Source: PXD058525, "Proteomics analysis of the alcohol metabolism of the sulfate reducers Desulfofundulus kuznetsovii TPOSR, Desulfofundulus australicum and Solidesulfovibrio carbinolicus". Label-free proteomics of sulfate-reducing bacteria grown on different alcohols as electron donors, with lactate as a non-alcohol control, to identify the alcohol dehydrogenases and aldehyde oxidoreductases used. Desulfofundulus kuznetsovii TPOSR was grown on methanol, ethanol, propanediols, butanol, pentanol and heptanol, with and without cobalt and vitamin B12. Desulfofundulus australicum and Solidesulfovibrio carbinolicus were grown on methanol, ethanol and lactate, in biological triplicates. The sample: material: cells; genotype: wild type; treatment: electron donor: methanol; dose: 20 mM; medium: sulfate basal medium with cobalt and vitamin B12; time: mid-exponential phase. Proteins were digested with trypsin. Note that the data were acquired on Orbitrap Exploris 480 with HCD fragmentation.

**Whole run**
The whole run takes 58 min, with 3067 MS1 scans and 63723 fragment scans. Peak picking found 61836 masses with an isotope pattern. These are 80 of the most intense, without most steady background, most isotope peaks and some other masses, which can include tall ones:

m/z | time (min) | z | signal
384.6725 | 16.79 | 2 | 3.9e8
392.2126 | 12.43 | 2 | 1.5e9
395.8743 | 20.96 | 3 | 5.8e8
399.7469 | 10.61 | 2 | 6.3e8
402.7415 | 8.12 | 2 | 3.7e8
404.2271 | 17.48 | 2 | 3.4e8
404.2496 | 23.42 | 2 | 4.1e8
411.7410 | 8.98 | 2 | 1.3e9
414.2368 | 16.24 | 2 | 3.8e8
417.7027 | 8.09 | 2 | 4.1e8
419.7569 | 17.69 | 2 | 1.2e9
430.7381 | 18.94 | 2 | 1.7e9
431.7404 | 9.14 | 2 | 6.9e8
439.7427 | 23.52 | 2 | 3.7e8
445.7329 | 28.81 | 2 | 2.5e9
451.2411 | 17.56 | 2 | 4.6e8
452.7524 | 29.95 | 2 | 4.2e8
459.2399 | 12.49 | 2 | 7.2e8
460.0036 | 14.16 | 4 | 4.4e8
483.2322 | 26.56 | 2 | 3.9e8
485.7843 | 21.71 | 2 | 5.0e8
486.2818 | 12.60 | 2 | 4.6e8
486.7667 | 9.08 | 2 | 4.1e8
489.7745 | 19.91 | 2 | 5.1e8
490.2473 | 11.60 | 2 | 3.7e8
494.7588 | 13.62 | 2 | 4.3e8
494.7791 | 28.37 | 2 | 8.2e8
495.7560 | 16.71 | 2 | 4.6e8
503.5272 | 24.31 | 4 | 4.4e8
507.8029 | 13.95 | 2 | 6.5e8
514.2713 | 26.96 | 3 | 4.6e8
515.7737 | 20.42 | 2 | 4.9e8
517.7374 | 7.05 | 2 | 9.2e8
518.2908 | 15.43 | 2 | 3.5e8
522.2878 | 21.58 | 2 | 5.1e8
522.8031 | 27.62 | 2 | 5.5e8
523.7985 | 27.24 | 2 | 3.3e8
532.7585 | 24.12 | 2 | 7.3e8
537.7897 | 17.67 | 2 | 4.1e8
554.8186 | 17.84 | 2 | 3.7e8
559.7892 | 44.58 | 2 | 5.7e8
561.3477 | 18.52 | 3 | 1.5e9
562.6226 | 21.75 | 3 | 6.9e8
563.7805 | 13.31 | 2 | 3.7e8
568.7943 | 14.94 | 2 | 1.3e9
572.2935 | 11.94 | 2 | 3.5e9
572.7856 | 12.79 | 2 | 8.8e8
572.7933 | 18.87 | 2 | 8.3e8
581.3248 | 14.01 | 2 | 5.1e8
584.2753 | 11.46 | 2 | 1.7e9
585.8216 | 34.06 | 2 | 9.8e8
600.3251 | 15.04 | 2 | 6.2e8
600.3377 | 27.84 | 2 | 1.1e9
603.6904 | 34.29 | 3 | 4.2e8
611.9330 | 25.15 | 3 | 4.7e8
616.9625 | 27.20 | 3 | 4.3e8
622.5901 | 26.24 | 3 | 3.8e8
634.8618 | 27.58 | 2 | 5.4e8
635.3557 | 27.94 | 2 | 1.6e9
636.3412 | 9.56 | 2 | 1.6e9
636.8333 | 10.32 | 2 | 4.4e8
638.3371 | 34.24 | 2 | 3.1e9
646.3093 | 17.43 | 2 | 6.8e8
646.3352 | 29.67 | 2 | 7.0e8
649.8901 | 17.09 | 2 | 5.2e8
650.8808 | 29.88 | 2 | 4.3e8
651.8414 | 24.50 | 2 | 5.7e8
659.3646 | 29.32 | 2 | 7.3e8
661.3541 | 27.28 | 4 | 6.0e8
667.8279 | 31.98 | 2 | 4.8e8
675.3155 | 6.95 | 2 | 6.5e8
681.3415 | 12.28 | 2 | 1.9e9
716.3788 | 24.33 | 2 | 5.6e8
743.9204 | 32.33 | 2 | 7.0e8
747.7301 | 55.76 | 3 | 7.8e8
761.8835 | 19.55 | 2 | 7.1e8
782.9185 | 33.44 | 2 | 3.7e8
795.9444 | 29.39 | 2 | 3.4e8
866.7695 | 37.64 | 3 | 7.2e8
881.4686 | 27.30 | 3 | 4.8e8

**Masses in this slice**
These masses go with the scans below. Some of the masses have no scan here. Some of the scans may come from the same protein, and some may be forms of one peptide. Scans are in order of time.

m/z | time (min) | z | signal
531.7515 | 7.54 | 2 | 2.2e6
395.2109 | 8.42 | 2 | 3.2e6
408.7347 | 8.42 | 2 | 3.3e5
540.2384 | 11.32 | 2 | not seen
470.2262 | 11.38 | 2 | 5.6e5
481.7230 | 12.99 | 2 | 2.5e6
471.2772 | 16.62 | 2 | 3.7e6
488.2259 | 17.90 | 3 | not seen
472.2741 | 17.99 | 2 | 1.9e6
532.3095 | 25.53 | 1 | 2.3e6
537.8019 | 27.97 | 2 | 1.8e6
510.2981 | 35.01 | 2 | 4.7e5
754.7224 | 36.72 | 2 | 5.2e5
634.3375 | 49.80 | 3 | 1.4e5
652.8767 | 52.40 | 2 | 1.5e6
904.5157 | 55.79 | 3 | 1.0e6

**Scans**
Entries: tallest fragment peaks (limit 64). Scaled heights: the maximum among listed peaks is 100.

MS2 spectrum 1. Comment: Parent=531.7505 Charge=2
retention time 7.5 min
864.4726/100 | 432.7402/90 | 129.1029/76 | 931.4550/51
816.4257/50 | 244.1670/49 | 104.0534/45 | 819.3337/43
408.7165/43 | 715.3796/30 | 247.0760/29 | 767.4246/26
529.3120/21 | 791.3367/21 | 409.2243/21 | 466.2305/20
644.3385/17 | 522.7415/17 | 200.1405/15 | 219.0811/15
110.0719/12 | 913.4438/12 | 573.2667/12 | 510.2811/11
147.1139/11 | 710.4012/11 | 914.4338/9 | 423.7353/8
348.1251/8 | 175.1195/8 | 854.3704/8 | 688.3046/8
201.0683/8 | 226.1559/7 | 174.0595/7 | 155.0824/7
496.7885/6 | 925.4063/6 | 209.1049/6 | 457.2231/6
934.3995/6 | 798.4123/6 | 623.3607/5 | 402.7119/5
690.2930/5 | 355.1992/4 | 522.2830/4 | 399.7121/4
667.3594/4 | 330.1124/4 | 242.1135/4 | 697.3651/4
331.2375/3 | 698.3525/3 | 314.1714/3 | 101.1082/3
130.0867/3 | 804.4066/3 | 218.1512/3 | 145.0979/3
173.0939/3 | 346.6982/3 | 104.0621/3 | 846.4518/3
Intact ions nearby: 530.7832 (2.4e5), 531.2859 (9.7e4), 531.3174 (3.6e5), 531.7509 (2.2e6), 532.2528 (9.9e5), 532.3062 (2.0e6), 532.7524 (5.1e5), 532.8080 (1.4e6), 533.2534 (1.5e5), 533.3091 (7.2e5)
Fragment matches: 147.1139 = y1 +K | 244.1670 = y2 +P | 529.3120 = y4 +RE | 644.3385 = y5 +D | 715.3796 = y6 +A | 816.4257 = y7 +T | 408.7165 = y7²⁺ | 931.4550 = y8 +D | 466.2305 = y8²⁺ | 247.0760 = b2 +MD | 348.1251 = b3 +T | 690.2930 = b6 +ADR | 819.3337 = b7 +E | 129.1029 = y1-H2O | 130.0867 = y1-NH3 | 226.1559 = y2-H2O | 355.1992 = y3-H2O | 697.3651 = y6-H2O | 698.3525 = y6-NH3 | 798.4123 = y7-H2O | 399.7121 = y7-H2O²⁺ | 913.4438 = y8-H2O | 914.4338 = y8-NH3 | 457.2231 = y8-H2O²⁺ | 330.1124 = b3-H2O | 219.0811 = a2 | 791.3367 = a7 | 522.7415 = precursor-H2O²⁺ | 145.0979 = internal TA-CO | 155.0824 = internal TA-H2O | 173.0939 = internal TA | 101.1082 = immonium K | 104.0534 = immonium M
Best match: MDTADREPK (very high, 99%)

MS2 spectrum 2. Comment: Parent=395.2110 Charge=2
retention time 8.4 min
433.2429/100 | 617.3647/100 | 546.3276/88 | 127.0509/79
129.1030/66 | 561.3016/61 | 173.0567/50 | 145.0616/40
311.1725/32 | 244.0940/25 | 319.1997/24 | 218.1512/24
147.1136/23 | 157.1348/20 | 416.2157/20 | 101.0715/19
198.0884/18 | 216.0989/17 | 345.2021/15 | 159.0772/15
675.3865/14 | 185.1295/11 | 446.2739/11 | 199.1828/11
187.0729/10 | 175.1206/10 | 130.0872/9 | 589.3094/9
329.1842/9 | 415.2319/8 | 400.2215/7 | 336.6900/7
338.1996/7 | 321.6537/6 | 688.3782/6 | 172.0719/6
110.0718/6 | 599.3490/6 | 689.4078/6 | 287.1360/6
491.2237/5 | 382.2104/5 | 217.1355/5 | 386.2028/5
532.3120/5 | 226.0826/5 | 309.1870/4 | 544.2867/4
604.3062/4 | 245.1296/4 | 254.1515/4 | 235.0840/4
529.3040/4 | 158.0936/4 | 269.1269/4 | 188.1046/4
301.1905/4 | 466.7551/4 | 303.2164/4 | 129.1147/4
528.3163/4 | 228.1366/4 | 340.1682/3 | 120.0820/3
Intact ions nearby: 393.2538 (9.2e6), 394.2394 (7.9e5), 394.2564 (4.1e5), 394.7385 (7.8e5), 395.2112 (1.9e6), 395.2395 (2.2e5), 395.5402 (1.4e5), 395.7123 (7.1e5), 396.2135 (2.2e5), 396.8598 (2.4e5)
Fragment matches: 147.1136 = y1 +K | 218.1512 = y2 +A | 319.1997 = y3 +T | 433.2429 = y4 +N | 546.3276 = y5 +L | 617.3647 = y6 +A | 309.1870 = y6²⁺ | 173.0567 = b2 +GD | 244.0940 = b3 +A | 129.1030 = y1-H2O | 130.0872 = y1-NH3 | 301.1905 = y3-H2O | 415.2319 = y4-H2O | 416.2157 = y4-NH3 | 528.3163 = y5-H2O | 529.3040 = y5-NH3 | 599.3490 = y6-H2O | 226.0826 = b3-H2O | 145.0616 = a2 | 216.0989 = a3 | 386.2028 = precursor-H2O²⁺ | 157.1348 = internal AL-CO | 159.0772 = internal DA-CO | 185.1295 = internal AL | 187.0729 = internal DA | 228.1366 = internal LN | 269.1269 = internal NTA-H2O | 287.1360 = internal NTA | 311.1725 = internal LNT-H2O | 329.1842 = internal LNT | 400.2215 = internal ALNT
Best match: GDALNTAK (very high, 99%)

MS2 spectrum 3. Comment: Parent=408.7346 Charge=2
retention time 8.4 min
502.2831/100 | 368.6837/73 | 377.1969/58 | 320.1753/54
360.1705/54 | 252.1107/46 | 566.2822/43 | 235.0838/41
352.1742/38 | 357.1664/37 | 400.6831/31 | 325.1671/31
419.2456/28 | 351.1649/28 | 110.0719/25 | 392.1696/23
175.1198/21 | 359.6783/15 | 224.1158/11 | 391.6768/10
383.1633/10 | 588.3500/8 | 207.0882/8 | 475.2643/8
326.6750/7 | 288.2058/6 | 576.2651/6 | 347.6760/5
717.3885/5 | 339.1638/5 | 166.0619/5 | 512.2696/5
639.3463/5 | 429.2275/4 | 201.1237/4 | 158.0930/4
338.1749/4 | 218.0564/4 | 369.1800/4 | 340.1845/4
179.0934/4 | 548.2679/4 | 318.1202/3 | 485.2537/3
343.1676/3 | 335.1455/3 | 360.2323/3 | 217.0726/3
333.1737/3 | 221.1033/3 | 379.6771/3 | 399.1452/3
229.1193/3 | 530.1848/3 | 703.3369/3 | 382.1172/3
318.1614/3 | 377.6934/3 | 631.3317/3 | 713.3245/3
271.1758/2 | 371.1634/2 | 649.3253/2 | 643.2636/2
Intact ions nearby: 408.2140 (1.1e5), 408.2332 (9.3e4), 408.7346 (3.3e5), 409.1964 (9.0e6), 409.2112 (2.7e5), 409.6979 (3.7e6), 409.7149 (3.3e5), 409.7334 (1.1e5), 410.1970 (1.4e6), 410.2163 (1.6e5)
Fragment matches: no ion series assigned
Best match: no reliable match

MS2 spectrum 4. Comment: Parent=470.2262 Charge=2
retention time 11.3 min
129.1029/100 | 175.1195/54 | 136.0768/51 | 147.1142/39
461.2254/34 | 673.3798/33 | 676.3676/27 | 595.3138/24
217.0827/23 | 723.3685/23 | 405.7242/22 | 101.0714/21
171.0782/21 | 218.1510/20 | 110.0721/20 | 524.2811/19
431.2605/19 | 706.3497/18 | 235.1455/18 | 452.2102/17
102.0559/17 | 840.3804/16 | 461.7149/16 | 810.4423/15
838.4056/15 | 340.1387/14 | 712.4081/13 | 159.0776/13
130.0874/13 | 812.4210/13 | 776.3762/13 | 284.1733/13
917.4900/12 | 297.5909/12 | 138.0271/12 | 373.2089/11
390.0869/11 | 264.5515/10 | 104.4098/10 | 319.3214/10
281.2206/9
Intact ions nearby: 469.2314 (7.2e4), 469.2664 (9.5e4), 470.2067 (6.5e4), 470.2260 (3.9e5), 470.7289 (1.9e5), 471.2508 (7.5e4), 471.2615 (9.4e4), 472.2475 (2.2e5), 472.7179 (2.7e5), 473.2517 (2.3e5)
Fragment matches: 147.1142 = y1 +K | 524.2811 = y4 +FTE | 595.3138 = y5 +A | 723.3685 = y6 +Q | 838.4056 = y7 +D | 217.0827 = b2 +TD | 129.1029 = y1-H2O | 130.0874 = y1-NH3 | 706.3497 = y6-NH3 | 461.2254 = precursor-H2O²⁺ | 461.7149 = precursor-NH3²⁺ | 101.0714 = immonium Q | 102.0559 = immonium E
Best match: TDQAFTEK (very high, 99%)

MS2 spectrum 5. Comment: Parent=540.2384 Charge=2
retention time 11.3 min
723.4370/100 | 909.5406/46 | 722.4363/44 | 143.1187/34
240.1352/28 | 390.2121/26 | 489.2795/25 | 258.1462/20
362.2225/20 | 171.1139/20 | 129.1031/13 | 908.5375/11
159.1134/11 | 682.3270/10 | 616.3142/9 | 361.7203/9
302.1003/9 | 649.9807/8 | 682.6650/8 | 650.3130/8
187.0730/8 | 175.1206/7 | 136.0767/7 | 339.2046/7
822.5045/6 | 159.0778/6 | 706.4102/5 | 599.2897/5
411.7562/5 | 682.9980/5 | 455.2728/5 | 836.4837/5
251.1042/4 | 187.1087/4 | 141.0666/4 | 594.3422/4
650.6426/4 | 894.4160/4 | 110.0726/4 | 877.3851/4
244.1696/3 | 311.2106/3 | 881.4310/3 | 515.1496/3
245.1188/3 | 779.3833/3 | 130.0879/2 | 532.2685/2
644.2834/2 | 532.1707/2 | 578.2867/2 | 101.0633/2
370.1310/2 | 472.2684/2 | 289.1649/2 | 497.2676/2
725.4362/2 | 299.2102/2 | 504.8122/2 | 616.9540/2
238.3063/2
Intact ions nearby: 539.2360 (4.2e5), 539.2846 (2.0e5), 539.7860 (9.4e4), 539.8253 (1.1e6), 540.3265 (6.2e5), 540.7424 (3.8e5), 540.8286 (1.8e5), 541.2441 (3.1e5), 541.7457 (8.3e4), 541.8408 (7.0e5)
Fragment matches: no ion series assigned
Best match: unidentified

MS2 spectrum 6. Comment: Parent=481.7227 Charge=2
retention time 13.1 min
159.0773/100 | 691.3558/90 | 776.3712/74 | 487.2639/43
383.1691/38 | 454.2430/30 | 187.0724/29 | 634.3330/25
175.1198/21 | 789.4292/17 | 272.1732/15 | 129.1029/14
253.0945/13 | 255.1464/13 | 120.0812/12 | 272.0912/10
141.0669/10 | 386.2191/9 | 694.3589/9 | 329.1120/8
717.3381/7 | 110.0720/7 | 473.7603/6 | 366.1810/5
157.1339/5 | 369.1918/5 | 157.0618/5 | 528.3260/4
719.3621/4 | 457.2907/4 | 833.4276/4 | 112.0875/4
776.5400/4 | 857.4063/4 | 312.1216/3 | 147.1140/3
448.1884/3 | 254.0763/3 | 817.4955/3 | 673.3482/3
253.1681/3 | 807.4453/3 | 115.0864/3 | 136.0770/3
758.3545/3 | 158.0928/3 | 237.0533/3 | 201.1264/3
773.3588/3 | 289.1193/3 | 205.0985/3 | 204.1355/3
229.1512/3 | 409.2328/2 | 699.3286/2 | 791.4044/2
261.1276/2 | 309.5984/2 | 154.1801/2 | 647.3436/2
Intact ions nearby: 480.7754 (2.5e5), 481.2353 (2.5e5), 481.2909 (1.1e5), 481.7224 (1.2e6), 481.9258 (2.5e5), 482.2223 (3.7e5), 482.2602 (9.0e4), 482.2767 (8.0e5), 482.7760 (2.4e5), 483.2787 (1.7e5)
Fragment matches: no ion series assigned
Best match: unassigned

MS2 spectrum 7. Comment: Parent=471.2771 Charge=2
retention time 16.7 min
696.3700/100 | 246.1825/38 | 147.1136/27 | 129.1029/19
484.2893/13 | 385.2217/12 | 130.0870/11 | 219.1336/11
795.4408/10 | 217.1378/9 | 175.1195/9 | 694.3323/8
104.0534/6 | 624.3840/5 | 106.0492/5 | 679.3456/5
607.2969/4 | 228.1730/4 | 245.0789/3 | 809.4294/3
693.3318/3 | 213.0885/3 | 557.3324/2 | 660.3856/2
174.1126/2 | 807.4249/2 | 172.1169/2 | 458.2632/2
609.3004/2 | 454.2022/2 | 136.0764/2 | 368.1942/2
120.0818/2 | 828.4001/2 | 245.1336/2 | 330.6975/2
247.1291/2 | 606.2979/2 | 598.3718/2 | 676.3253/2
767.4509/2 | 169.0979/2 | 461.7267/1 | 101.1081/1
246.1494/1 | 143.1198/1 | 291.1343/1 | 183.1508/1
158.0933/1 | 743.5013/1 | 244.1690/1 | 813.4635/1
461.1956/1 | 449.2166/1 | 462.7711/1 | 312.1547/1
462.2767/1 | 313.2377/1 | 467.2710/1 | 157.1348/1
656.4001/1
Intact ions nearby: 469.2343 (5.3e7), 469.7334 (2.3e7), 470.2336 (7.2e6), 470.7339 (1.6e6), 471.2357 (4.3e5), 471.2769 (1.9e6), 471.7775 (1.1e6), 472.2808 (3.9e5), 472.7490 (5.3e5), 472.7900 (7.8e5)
Fragment matches: 147.1136 = y1 +K | 246.1825 = y2 +V | 458.2632 = y4 +PD | 557.3324 = y5 +V | 385.2217 = b3 +RLD | 484.2893 = b4 +V | 696.3700 = b6 +PD | 795.4408 = b7 +V | 129.1029 = y1-H2O | 130.0870 = y1-NH3 | 228.1730 = y2-H2O | 368.1942 = b3-NH3 | 679.3456 = b6-NH3 | 462.2767 = precursor-H2O²⁺ | 213.0885 = internal PD | 312.1547 = internal DVP | 101.1081 = immonium K
Best match: RLDVPDVK (high, 95%)

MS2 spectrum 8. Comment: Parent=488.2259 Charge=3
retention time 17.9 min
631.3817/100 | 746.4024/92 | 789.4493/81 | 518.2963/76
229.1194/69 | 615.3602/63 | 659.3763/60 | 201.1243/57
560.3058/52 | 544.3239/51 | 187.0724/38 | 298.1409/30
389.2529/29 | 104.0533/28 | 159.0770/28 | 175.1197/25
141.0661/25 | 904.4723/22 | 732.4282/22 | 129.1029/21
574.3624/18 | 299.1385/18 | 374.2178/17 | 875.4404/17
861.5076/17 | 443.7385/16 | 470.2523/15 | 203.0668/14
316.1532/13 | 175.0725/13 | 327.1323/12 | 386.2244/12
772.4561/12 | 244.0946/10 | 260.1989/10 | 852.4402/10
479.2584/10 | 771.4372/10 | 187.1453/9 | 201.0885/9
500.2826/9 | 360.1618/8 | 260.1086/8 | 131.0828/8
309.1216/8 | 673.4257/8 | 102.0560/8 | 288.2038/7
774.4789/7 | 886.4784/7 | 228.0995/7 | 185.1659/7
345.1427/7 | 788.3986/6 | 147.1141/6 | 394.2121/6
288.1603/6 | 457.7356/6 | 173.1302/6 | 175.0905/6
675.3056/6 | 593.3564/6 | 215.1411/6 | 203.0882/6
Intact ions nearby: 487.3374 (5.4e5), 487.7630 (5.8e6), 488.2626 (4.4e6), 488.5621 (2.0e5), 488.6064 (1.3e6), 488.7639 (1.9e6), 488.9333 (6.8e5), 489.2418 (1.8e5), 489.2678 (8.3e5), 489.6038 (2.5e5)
Fragment matches: 175.1197 = y1 +R | 374.2178 = y4 +GAA | 675.3056 = y7 +DAD | 788.3986 = y8 +L | 203.0668 = b2 +SD | 175.0725 = a2
Best match: SDSFTHLDADGAAR (high, 90%)
Probable co-eluting peptide: DSIVAAAEAK (2+), giving 147.1141 = y1 | 316.1532 = b3 | 560.3058 = y6 | 659.3763 = y7 | 772.4561 = y8

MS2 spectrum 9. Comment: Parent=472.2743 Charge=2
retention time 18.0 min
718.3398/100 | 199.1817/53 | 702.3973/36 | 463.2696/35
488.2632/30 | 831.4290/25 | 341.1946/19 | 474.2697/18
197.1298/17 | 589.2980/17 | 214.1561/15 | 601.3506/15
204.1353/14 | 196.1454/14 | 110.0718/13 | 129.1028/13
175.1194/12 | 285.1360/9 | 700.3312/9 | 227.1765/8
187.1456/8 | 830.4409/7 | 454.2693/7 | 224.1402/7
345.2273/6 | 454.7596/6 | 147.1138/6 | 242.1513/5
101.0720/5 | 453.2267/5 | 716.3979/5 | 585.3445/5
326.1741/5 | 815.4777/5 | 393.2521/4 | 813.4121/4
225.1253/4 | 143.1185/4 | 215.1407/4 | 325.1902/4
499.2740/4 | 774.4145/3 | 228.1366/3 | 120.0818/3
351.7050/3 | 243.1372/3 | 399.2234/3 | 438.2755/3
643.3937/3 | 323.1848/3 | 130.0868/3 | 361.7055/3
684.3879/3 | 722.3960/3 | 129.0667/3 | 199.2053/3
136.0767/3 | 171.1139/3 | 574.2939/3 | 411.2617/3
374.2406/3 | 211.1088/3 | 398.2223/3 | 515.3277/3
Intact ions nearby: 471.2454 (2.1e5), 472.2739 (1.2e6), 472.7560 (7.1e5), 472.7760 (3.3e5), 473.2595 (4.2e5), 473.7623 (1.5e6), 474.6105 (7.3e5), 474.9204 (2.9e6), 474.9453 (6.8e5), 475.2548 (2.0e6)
Fragment matches: 147.1138 = y1 +K | 204.1353 = y2 +G | 341.1946 = y3 +H | 488.2632 = y4 +F | 601.3506 = y5 +I | 702.3973 = y6 +T | 351.7050 = y6²⁺ | 815.4777 = y7 +L | 242.1513 = b2 +QL | 399.2234 = b7²⁺ | 129.1028 = y1-H2O | 130.0868 = y1-NH3 | 323.1848 = y3-H2O | 684.3879 = y6-H2O | 224.1402 = b2-H2O | 225.1253 = b2-NH3 | 325.1902 = b3-H2O | 326.1741 = b3-NH3 | 438.2755 = b4-H2O | 585.3445 = b5-H2O | 722.3960 = b6-H2O | 361.7055 = b6-H2O²⁺ | 101.0720 = a1 | 214.1561 = a2 | 463.2696 = precursor-H2O²⁺ | 398.2223 = internal IFH | 110.0718 = immonium H | 120.0818 = immonium F
Best match: QLTIFHGK (very high, 99%)
Probable co-eluting peptide: LLDEEVAR (2+), giving 175.1194 = y1 | 227.1765 = b2 | 345.2273 = y3 | 474.2697 = y4 | 718.3398 = y6 | 831.4290 = y7

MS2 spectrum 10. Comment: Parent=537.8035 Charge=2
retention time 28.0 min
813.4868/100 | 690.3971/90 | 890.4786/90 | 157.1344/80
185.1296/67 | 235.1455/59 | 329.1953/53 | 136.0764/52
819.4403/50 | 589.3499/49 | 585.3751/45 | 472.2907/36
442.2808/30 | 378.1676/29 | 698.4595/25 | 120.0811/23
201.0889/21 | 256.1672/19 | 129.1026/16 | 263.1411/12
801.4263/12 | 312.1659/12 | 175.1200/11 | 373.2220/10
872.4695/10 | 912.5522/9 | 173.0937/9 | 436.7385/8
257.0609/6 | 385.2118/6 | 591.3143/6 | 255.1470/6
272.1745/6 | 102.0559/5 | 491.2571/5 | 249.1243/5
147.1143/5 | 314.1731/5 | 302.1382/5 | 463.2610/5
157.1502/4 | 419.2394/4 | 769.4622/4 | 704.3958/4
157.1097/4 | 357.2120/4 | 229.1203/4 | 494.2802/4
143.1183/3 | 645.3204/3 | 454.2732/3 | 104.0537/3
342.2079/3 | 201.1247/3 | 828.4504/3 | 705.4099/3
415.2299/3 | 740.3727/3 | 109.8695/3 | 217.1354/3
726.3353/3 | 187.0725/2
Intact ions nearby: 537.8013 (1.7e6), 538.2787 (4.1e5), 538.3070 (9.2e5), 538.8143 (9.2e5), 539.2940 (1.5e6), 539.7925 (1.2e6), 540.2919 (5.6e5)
Fragment matches: 175.1200 = y1 +R | 329.1953 = y3 +PG | 442.2808 = y4 +L | 589.3499 = y5 +F | 690.3971 = y6 +T | 819.4403 = y7 +E | 890.4786 = y8 +A | 185.1296 = b2 +AL | 256.1672 = b3 +A | 385.2118 = b4 +E | 157.1097 = y1-H2O | 312.1659 = y3-NH3 | 801.4263 = y7-H2O | 872.4695 = y8-H2O | 436.7385 = y8-H2O²⁺ | 157.1344 = a2 | 173.0937 = internal AE-CO | 201.0889 = internal AE | 249.1243 = internal TF | 302.1382 = internal AET | 314.1731 = internal LAE | 102.0559 = immonium E | 120.0811 = immonium F
Best match: ALAETFLPGR (very high, 98%)
Probable co-eluting peptide: YVDLIVTPR (2+), giving 263.1411 = b2 | 272.1745 = y2 | 373.2220 = y3 | 378.1676 = b3 | 472.2907 = y4 | 585.3751 = y5 | 698.4595 = y6 | 813.4868 = y7 | 912.5522 = y8

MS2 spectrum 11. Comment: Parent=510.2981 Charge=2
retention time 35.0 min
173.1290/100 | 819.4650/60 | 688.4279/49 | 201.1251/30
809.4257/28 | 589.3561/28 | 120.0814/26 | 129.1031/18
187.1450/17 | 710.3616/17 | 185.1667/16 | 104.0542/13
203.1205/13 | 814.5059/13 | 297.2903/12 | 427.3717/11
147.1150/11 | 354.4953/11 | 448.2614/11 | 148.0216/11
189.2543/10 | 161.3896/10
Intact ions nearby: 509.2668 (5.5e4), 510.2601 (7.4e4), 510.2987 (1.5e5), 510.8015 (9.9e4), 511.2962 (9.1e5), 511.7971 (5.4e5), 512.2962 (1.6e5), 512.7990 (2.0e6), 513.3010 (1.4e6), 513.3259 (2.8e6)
Fragment matches: 147.1150 = y1 +K | 589.3561 = y5 | 688.4279 = y6 +V | 819.4650 = y7 +M | 201.1251 = b2 +SL | 129.1031 = y1-H2O | 173.1290 = a2 | 104.0542 = immonium M
Best match: SLMVELLSK (high, 90%)

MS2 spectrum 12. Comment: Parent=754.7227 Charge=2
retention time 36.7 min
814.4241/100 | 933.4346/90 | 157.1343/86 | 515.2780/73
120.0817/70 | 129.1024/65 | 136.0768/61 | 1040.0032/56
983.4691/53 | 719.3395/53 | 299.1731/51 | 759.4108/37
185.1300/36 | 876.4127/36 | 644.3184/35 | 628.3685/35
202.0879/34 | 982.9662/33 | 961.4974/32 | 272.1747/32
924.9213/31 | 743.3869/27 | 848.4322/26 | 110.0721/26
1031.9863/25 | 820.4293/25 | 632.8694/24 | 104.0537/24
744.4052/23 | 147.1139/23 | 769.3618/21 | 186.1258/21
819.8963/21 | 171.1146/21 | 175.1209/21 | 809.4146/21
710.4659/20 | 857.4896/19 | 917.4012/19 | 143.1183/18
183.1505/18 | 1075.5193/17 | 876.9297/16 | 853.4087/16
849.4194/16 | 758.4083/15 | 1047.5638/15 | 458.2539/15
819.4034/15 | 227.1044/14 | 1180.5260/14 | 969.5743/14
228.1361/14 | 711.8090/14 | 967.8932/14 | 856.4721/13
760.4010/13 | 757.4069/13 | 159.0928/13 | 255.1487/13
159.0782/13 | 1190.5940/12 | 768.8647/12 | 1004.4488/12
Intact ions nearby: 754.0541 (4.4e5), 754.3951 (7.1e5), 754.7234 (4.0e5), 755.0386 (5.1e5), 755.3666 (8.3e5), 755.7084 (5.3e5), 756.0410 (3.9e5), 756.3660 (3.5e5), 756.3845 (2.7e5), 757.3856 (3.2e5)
Fragment matches: no ion series assigned
Best match: no reliable match

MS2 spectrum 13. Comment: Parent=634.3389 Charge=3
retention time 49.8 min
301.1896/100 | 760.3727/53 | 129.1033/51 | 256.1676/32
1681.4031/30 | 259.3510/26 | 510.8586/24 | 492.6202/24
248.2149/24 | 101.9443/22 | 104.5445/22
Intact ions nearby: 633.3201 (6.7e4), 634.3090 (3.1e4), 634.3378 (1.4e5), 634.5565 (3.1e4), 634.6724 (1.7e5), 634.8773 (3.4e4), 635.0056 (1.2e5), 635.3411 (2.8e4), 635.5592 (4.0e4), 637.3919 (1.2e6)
Fragment matches: 301.1896 = y3 +PGK | 760.3727 = y8 | 256.1676 = b3 +AAI | 129.1033 = y1-H2O
Best match: AAIATGLADMILAADAMPGK (low, 60%) / none of these (low, 40%)

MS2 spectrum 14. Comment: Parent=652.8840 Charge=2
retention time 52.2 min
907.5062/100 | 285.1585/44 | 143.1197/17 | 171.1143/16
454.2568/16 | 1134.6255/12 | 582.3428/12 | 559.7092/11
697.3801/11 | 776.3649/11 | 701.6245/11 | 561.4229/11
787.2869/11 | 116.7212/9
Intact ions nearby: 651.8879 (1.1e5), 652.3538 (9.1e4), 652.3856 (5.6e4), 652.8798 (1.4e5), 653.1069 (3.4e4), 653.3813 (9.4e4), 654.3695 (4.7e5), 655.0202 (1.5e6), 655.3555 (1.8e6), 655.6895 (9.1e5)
Fragment matches: 582.3428 = y4 | 697.3801 = y5 +D | 907.5062 = y7 +PI | 454.2568 = y7²⁺ | 1134.6255 = y9 +NL | 171.1143 = b2 +GI | 285.1585 = b3 +N | 143.1197 = a2
Best match: GINLPIDIFFR (high, 90%)

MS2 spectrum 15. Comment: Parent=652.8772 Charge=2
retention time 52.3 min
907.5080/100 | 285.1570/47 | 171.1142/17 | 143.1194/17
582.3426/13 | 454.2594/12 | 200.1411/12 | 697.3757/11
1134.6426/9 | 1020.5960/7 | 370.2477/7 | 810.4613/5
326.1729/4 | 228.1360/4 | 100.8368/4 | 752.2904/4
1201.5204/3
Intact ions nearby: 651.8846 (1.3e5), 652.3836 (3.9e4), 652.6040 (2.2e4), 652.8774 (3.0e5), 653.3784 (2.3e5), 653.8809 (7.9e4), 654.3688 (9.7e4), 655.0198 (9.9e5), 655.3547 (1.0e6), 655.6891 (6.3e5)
The same precursor as scan 14 and at about the same time. Recurring here: that scan's b2, b3, y4, y5, y7, y7²⁺ and y9.
Fragment matches: 582.3426 = y4 | 697.3757 = y5 +D | 810.4613 = y6 +I | 907.5080 = y7 +P | 454.2594 = y7²⁺ | 1020.5960 = y8 +L | 1134.6426 = y9 +N | 171.1142 = b2 +GI | 285.1570 = b3 +N | 143.1194 = a2 | 200.1411 = internal IN-CO | 228.1360 = internal IN | 326.1729 = internal PID
Best match: GINLPIDIFFR (very high, 99%)

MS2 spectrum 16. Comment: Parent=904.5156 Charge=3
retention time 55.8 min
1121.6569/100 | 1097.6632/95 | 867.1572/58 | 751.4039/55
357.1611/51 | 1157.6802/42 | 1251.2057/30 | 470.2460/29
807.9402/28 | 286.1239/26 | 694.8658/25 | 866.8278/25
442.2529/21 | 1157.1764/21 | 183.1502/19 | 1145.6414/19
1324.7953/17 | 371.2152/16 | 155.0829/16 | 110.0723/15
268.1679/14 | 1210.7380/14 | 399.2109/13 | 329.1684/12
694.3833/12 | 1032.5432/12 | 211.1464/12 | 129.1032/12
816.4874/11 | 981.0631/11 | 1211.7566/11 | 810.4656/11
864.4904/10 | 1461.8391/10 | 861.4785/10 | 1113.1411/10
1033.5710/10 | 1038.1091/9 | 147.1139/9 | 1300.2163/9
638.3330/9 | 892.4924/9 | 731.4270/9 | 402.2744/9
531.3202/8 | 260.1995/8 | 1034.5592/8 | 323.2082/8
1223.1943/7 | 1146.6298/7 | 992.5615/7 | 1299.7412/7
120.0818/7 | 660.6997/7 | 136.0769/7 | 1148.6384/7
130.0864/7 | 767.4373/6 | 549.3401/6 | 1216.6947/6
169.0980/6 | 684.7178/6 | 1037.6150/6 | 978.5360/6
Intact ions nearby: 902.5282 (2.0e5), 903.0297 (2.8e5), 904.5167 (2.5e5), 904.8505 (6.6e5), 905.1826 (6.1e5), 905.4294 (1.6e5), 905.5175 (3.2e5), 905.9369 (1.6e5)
Fragment matches: 147.1139 = y1 +K | 260.1995 = y2 +L | 402.2744 = y4 +AA | 531.3202 = y5 +E | 816.4874 = y8 +TAL | 1097.6632 = y11 +PAL | 549.3401 = y11²⁺ | 1210.7380 = y12 +L | 1324.7953 = y13 +N | 1461.8391 = y14 +H | 731.4270 = y14²⁺ | 810.4656 = y16²⁺ +SA | 981.0631 = y19²⁺ +LLD | 1037.6150 = y20²⁺ +L | 1121.6569 = y22²⁺ +PA | 1157.1764 = y23²⁺ +A | 1251.2057 = y25²⁺ +GM | 1299.7412 = y26²⁺ +P | 866.8278 = y26³⁺ | 211.1464 = b2 +LP | 268.1679 = b3 +G | 399.2109 = b4 +M | 470.2460 = b5 +A | 638.3330 = b7 +PA | 751.4039 = b8 +L | 864.4904 = b9 +L | 694.3833 = b14²⁺ | 807.9402 = b16²⁺ +NL | 1034.5592 = b21²⁺ | 129.1032 = y1-H2O | 130.0864 = y1-NH3 | 1113.1411 = y22-NH3²⁺ | 1148.6384 = y23-NH3²⁺ | 1146.6298 = b23-H2O²⁺ | 183.1502 = a2 | 371.2152 = a4 | 442.2529 = a5 | 155.0829 = internal PG | 169.0980 = internal AP | 286.1239 = internal PGM | 357.1611 = internal PGMA | 110.0723 = immonium H | 867.1572 = y26³⁺ isotope | 1038.1091 = y20²⁺ isotope | 1157.6802 = y23²⁺ isotope
Best match: LPGMAPALLLDSAHNLPALTALEAALK (very high, 99%)

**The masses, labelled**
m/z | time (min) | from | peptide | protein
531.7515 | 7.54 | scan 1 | MDTADREPK | Chemotaxis protein CheR (A0A4P6HIU2)
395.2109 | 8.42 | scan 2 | GDALNTAK | moaC
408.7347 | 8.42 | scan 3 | unassigned | -
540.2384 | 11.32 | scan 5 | unassigned | -
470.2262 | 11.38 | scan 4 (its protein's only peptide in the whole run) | TDQAFTEK | Septum formation initiator family protein (A0A4P6HKW3) (rests on one peptide)
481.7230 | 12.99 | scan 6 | unassigned | -
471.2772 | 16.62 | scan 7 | RLDVPDVK | Bifunctional folylpolyglutamate synthase/dihydrofolate synthase (A0A4P6HPA7)
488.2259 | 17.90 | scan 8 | SDSFTHLDADGAAR | moaC
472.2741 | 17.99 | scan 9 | QLTIFHGK | Chemotaxis protein CheR (A0A4P6HIU2)
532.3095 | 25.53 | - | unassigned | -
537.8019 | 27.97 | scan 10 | ALAETFLPGR | Bifunctional folylpolyglutamate synthase/dihydrofolate synthase (A0A4P6HPA7)
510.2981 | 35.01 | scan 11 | SLMVELLSK | Chemotaxis protein CheR (A0A4P6HIU2)
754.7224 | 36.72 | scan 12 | unassigned | -
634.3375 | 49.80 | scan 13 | AAIATGLADMILAADAMPGK (uncertain) | Chemotaxis protein CheR (A0A4P6HIU2), if the peptide is right
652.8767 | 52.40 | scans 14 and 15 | GINLPIDIFFR | Chemotaxis protein CheR (A0A4P6HIU2)
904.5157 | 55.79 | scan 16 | LPGMAPALLLDSAHNLPALTALEAALK | Bifunctional folylpolyglutamate synthase/dihydrofolate synthase (A0A4P6HPA7)

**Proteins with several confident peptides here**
- Scans 1, 9, 11, 14 and 15: 4 peptides of Chemotaxis protein CheR (C3Y92_04150, A0A4P6HIU2, Solidesulfovibrio carbinolicus). These scans cover residues 7-15, 57-65, 93-100 and 111-121 of its 1142 residues. Scan 13 may belong here too.
- Scans 2 and 8: 2 peptides of Cyclic pyranopterin monophosphate synthase (moaC, A0A4P6I108, Solidesulfovibrio carbinolicus). These scans cover residues 2-15 and 53-60 of its 170 residues.
- Scans 7, 10 and 16: 3 peptides of Bifunctional folylpolyglutamate synthase/dihydrofolate synthase (C3Y92_06900, A0A4P6HPA7, Solidesulfovibrio carbinolicus). These scans cover residues 247-254, 292-301 and 307-333 of its 428 residues.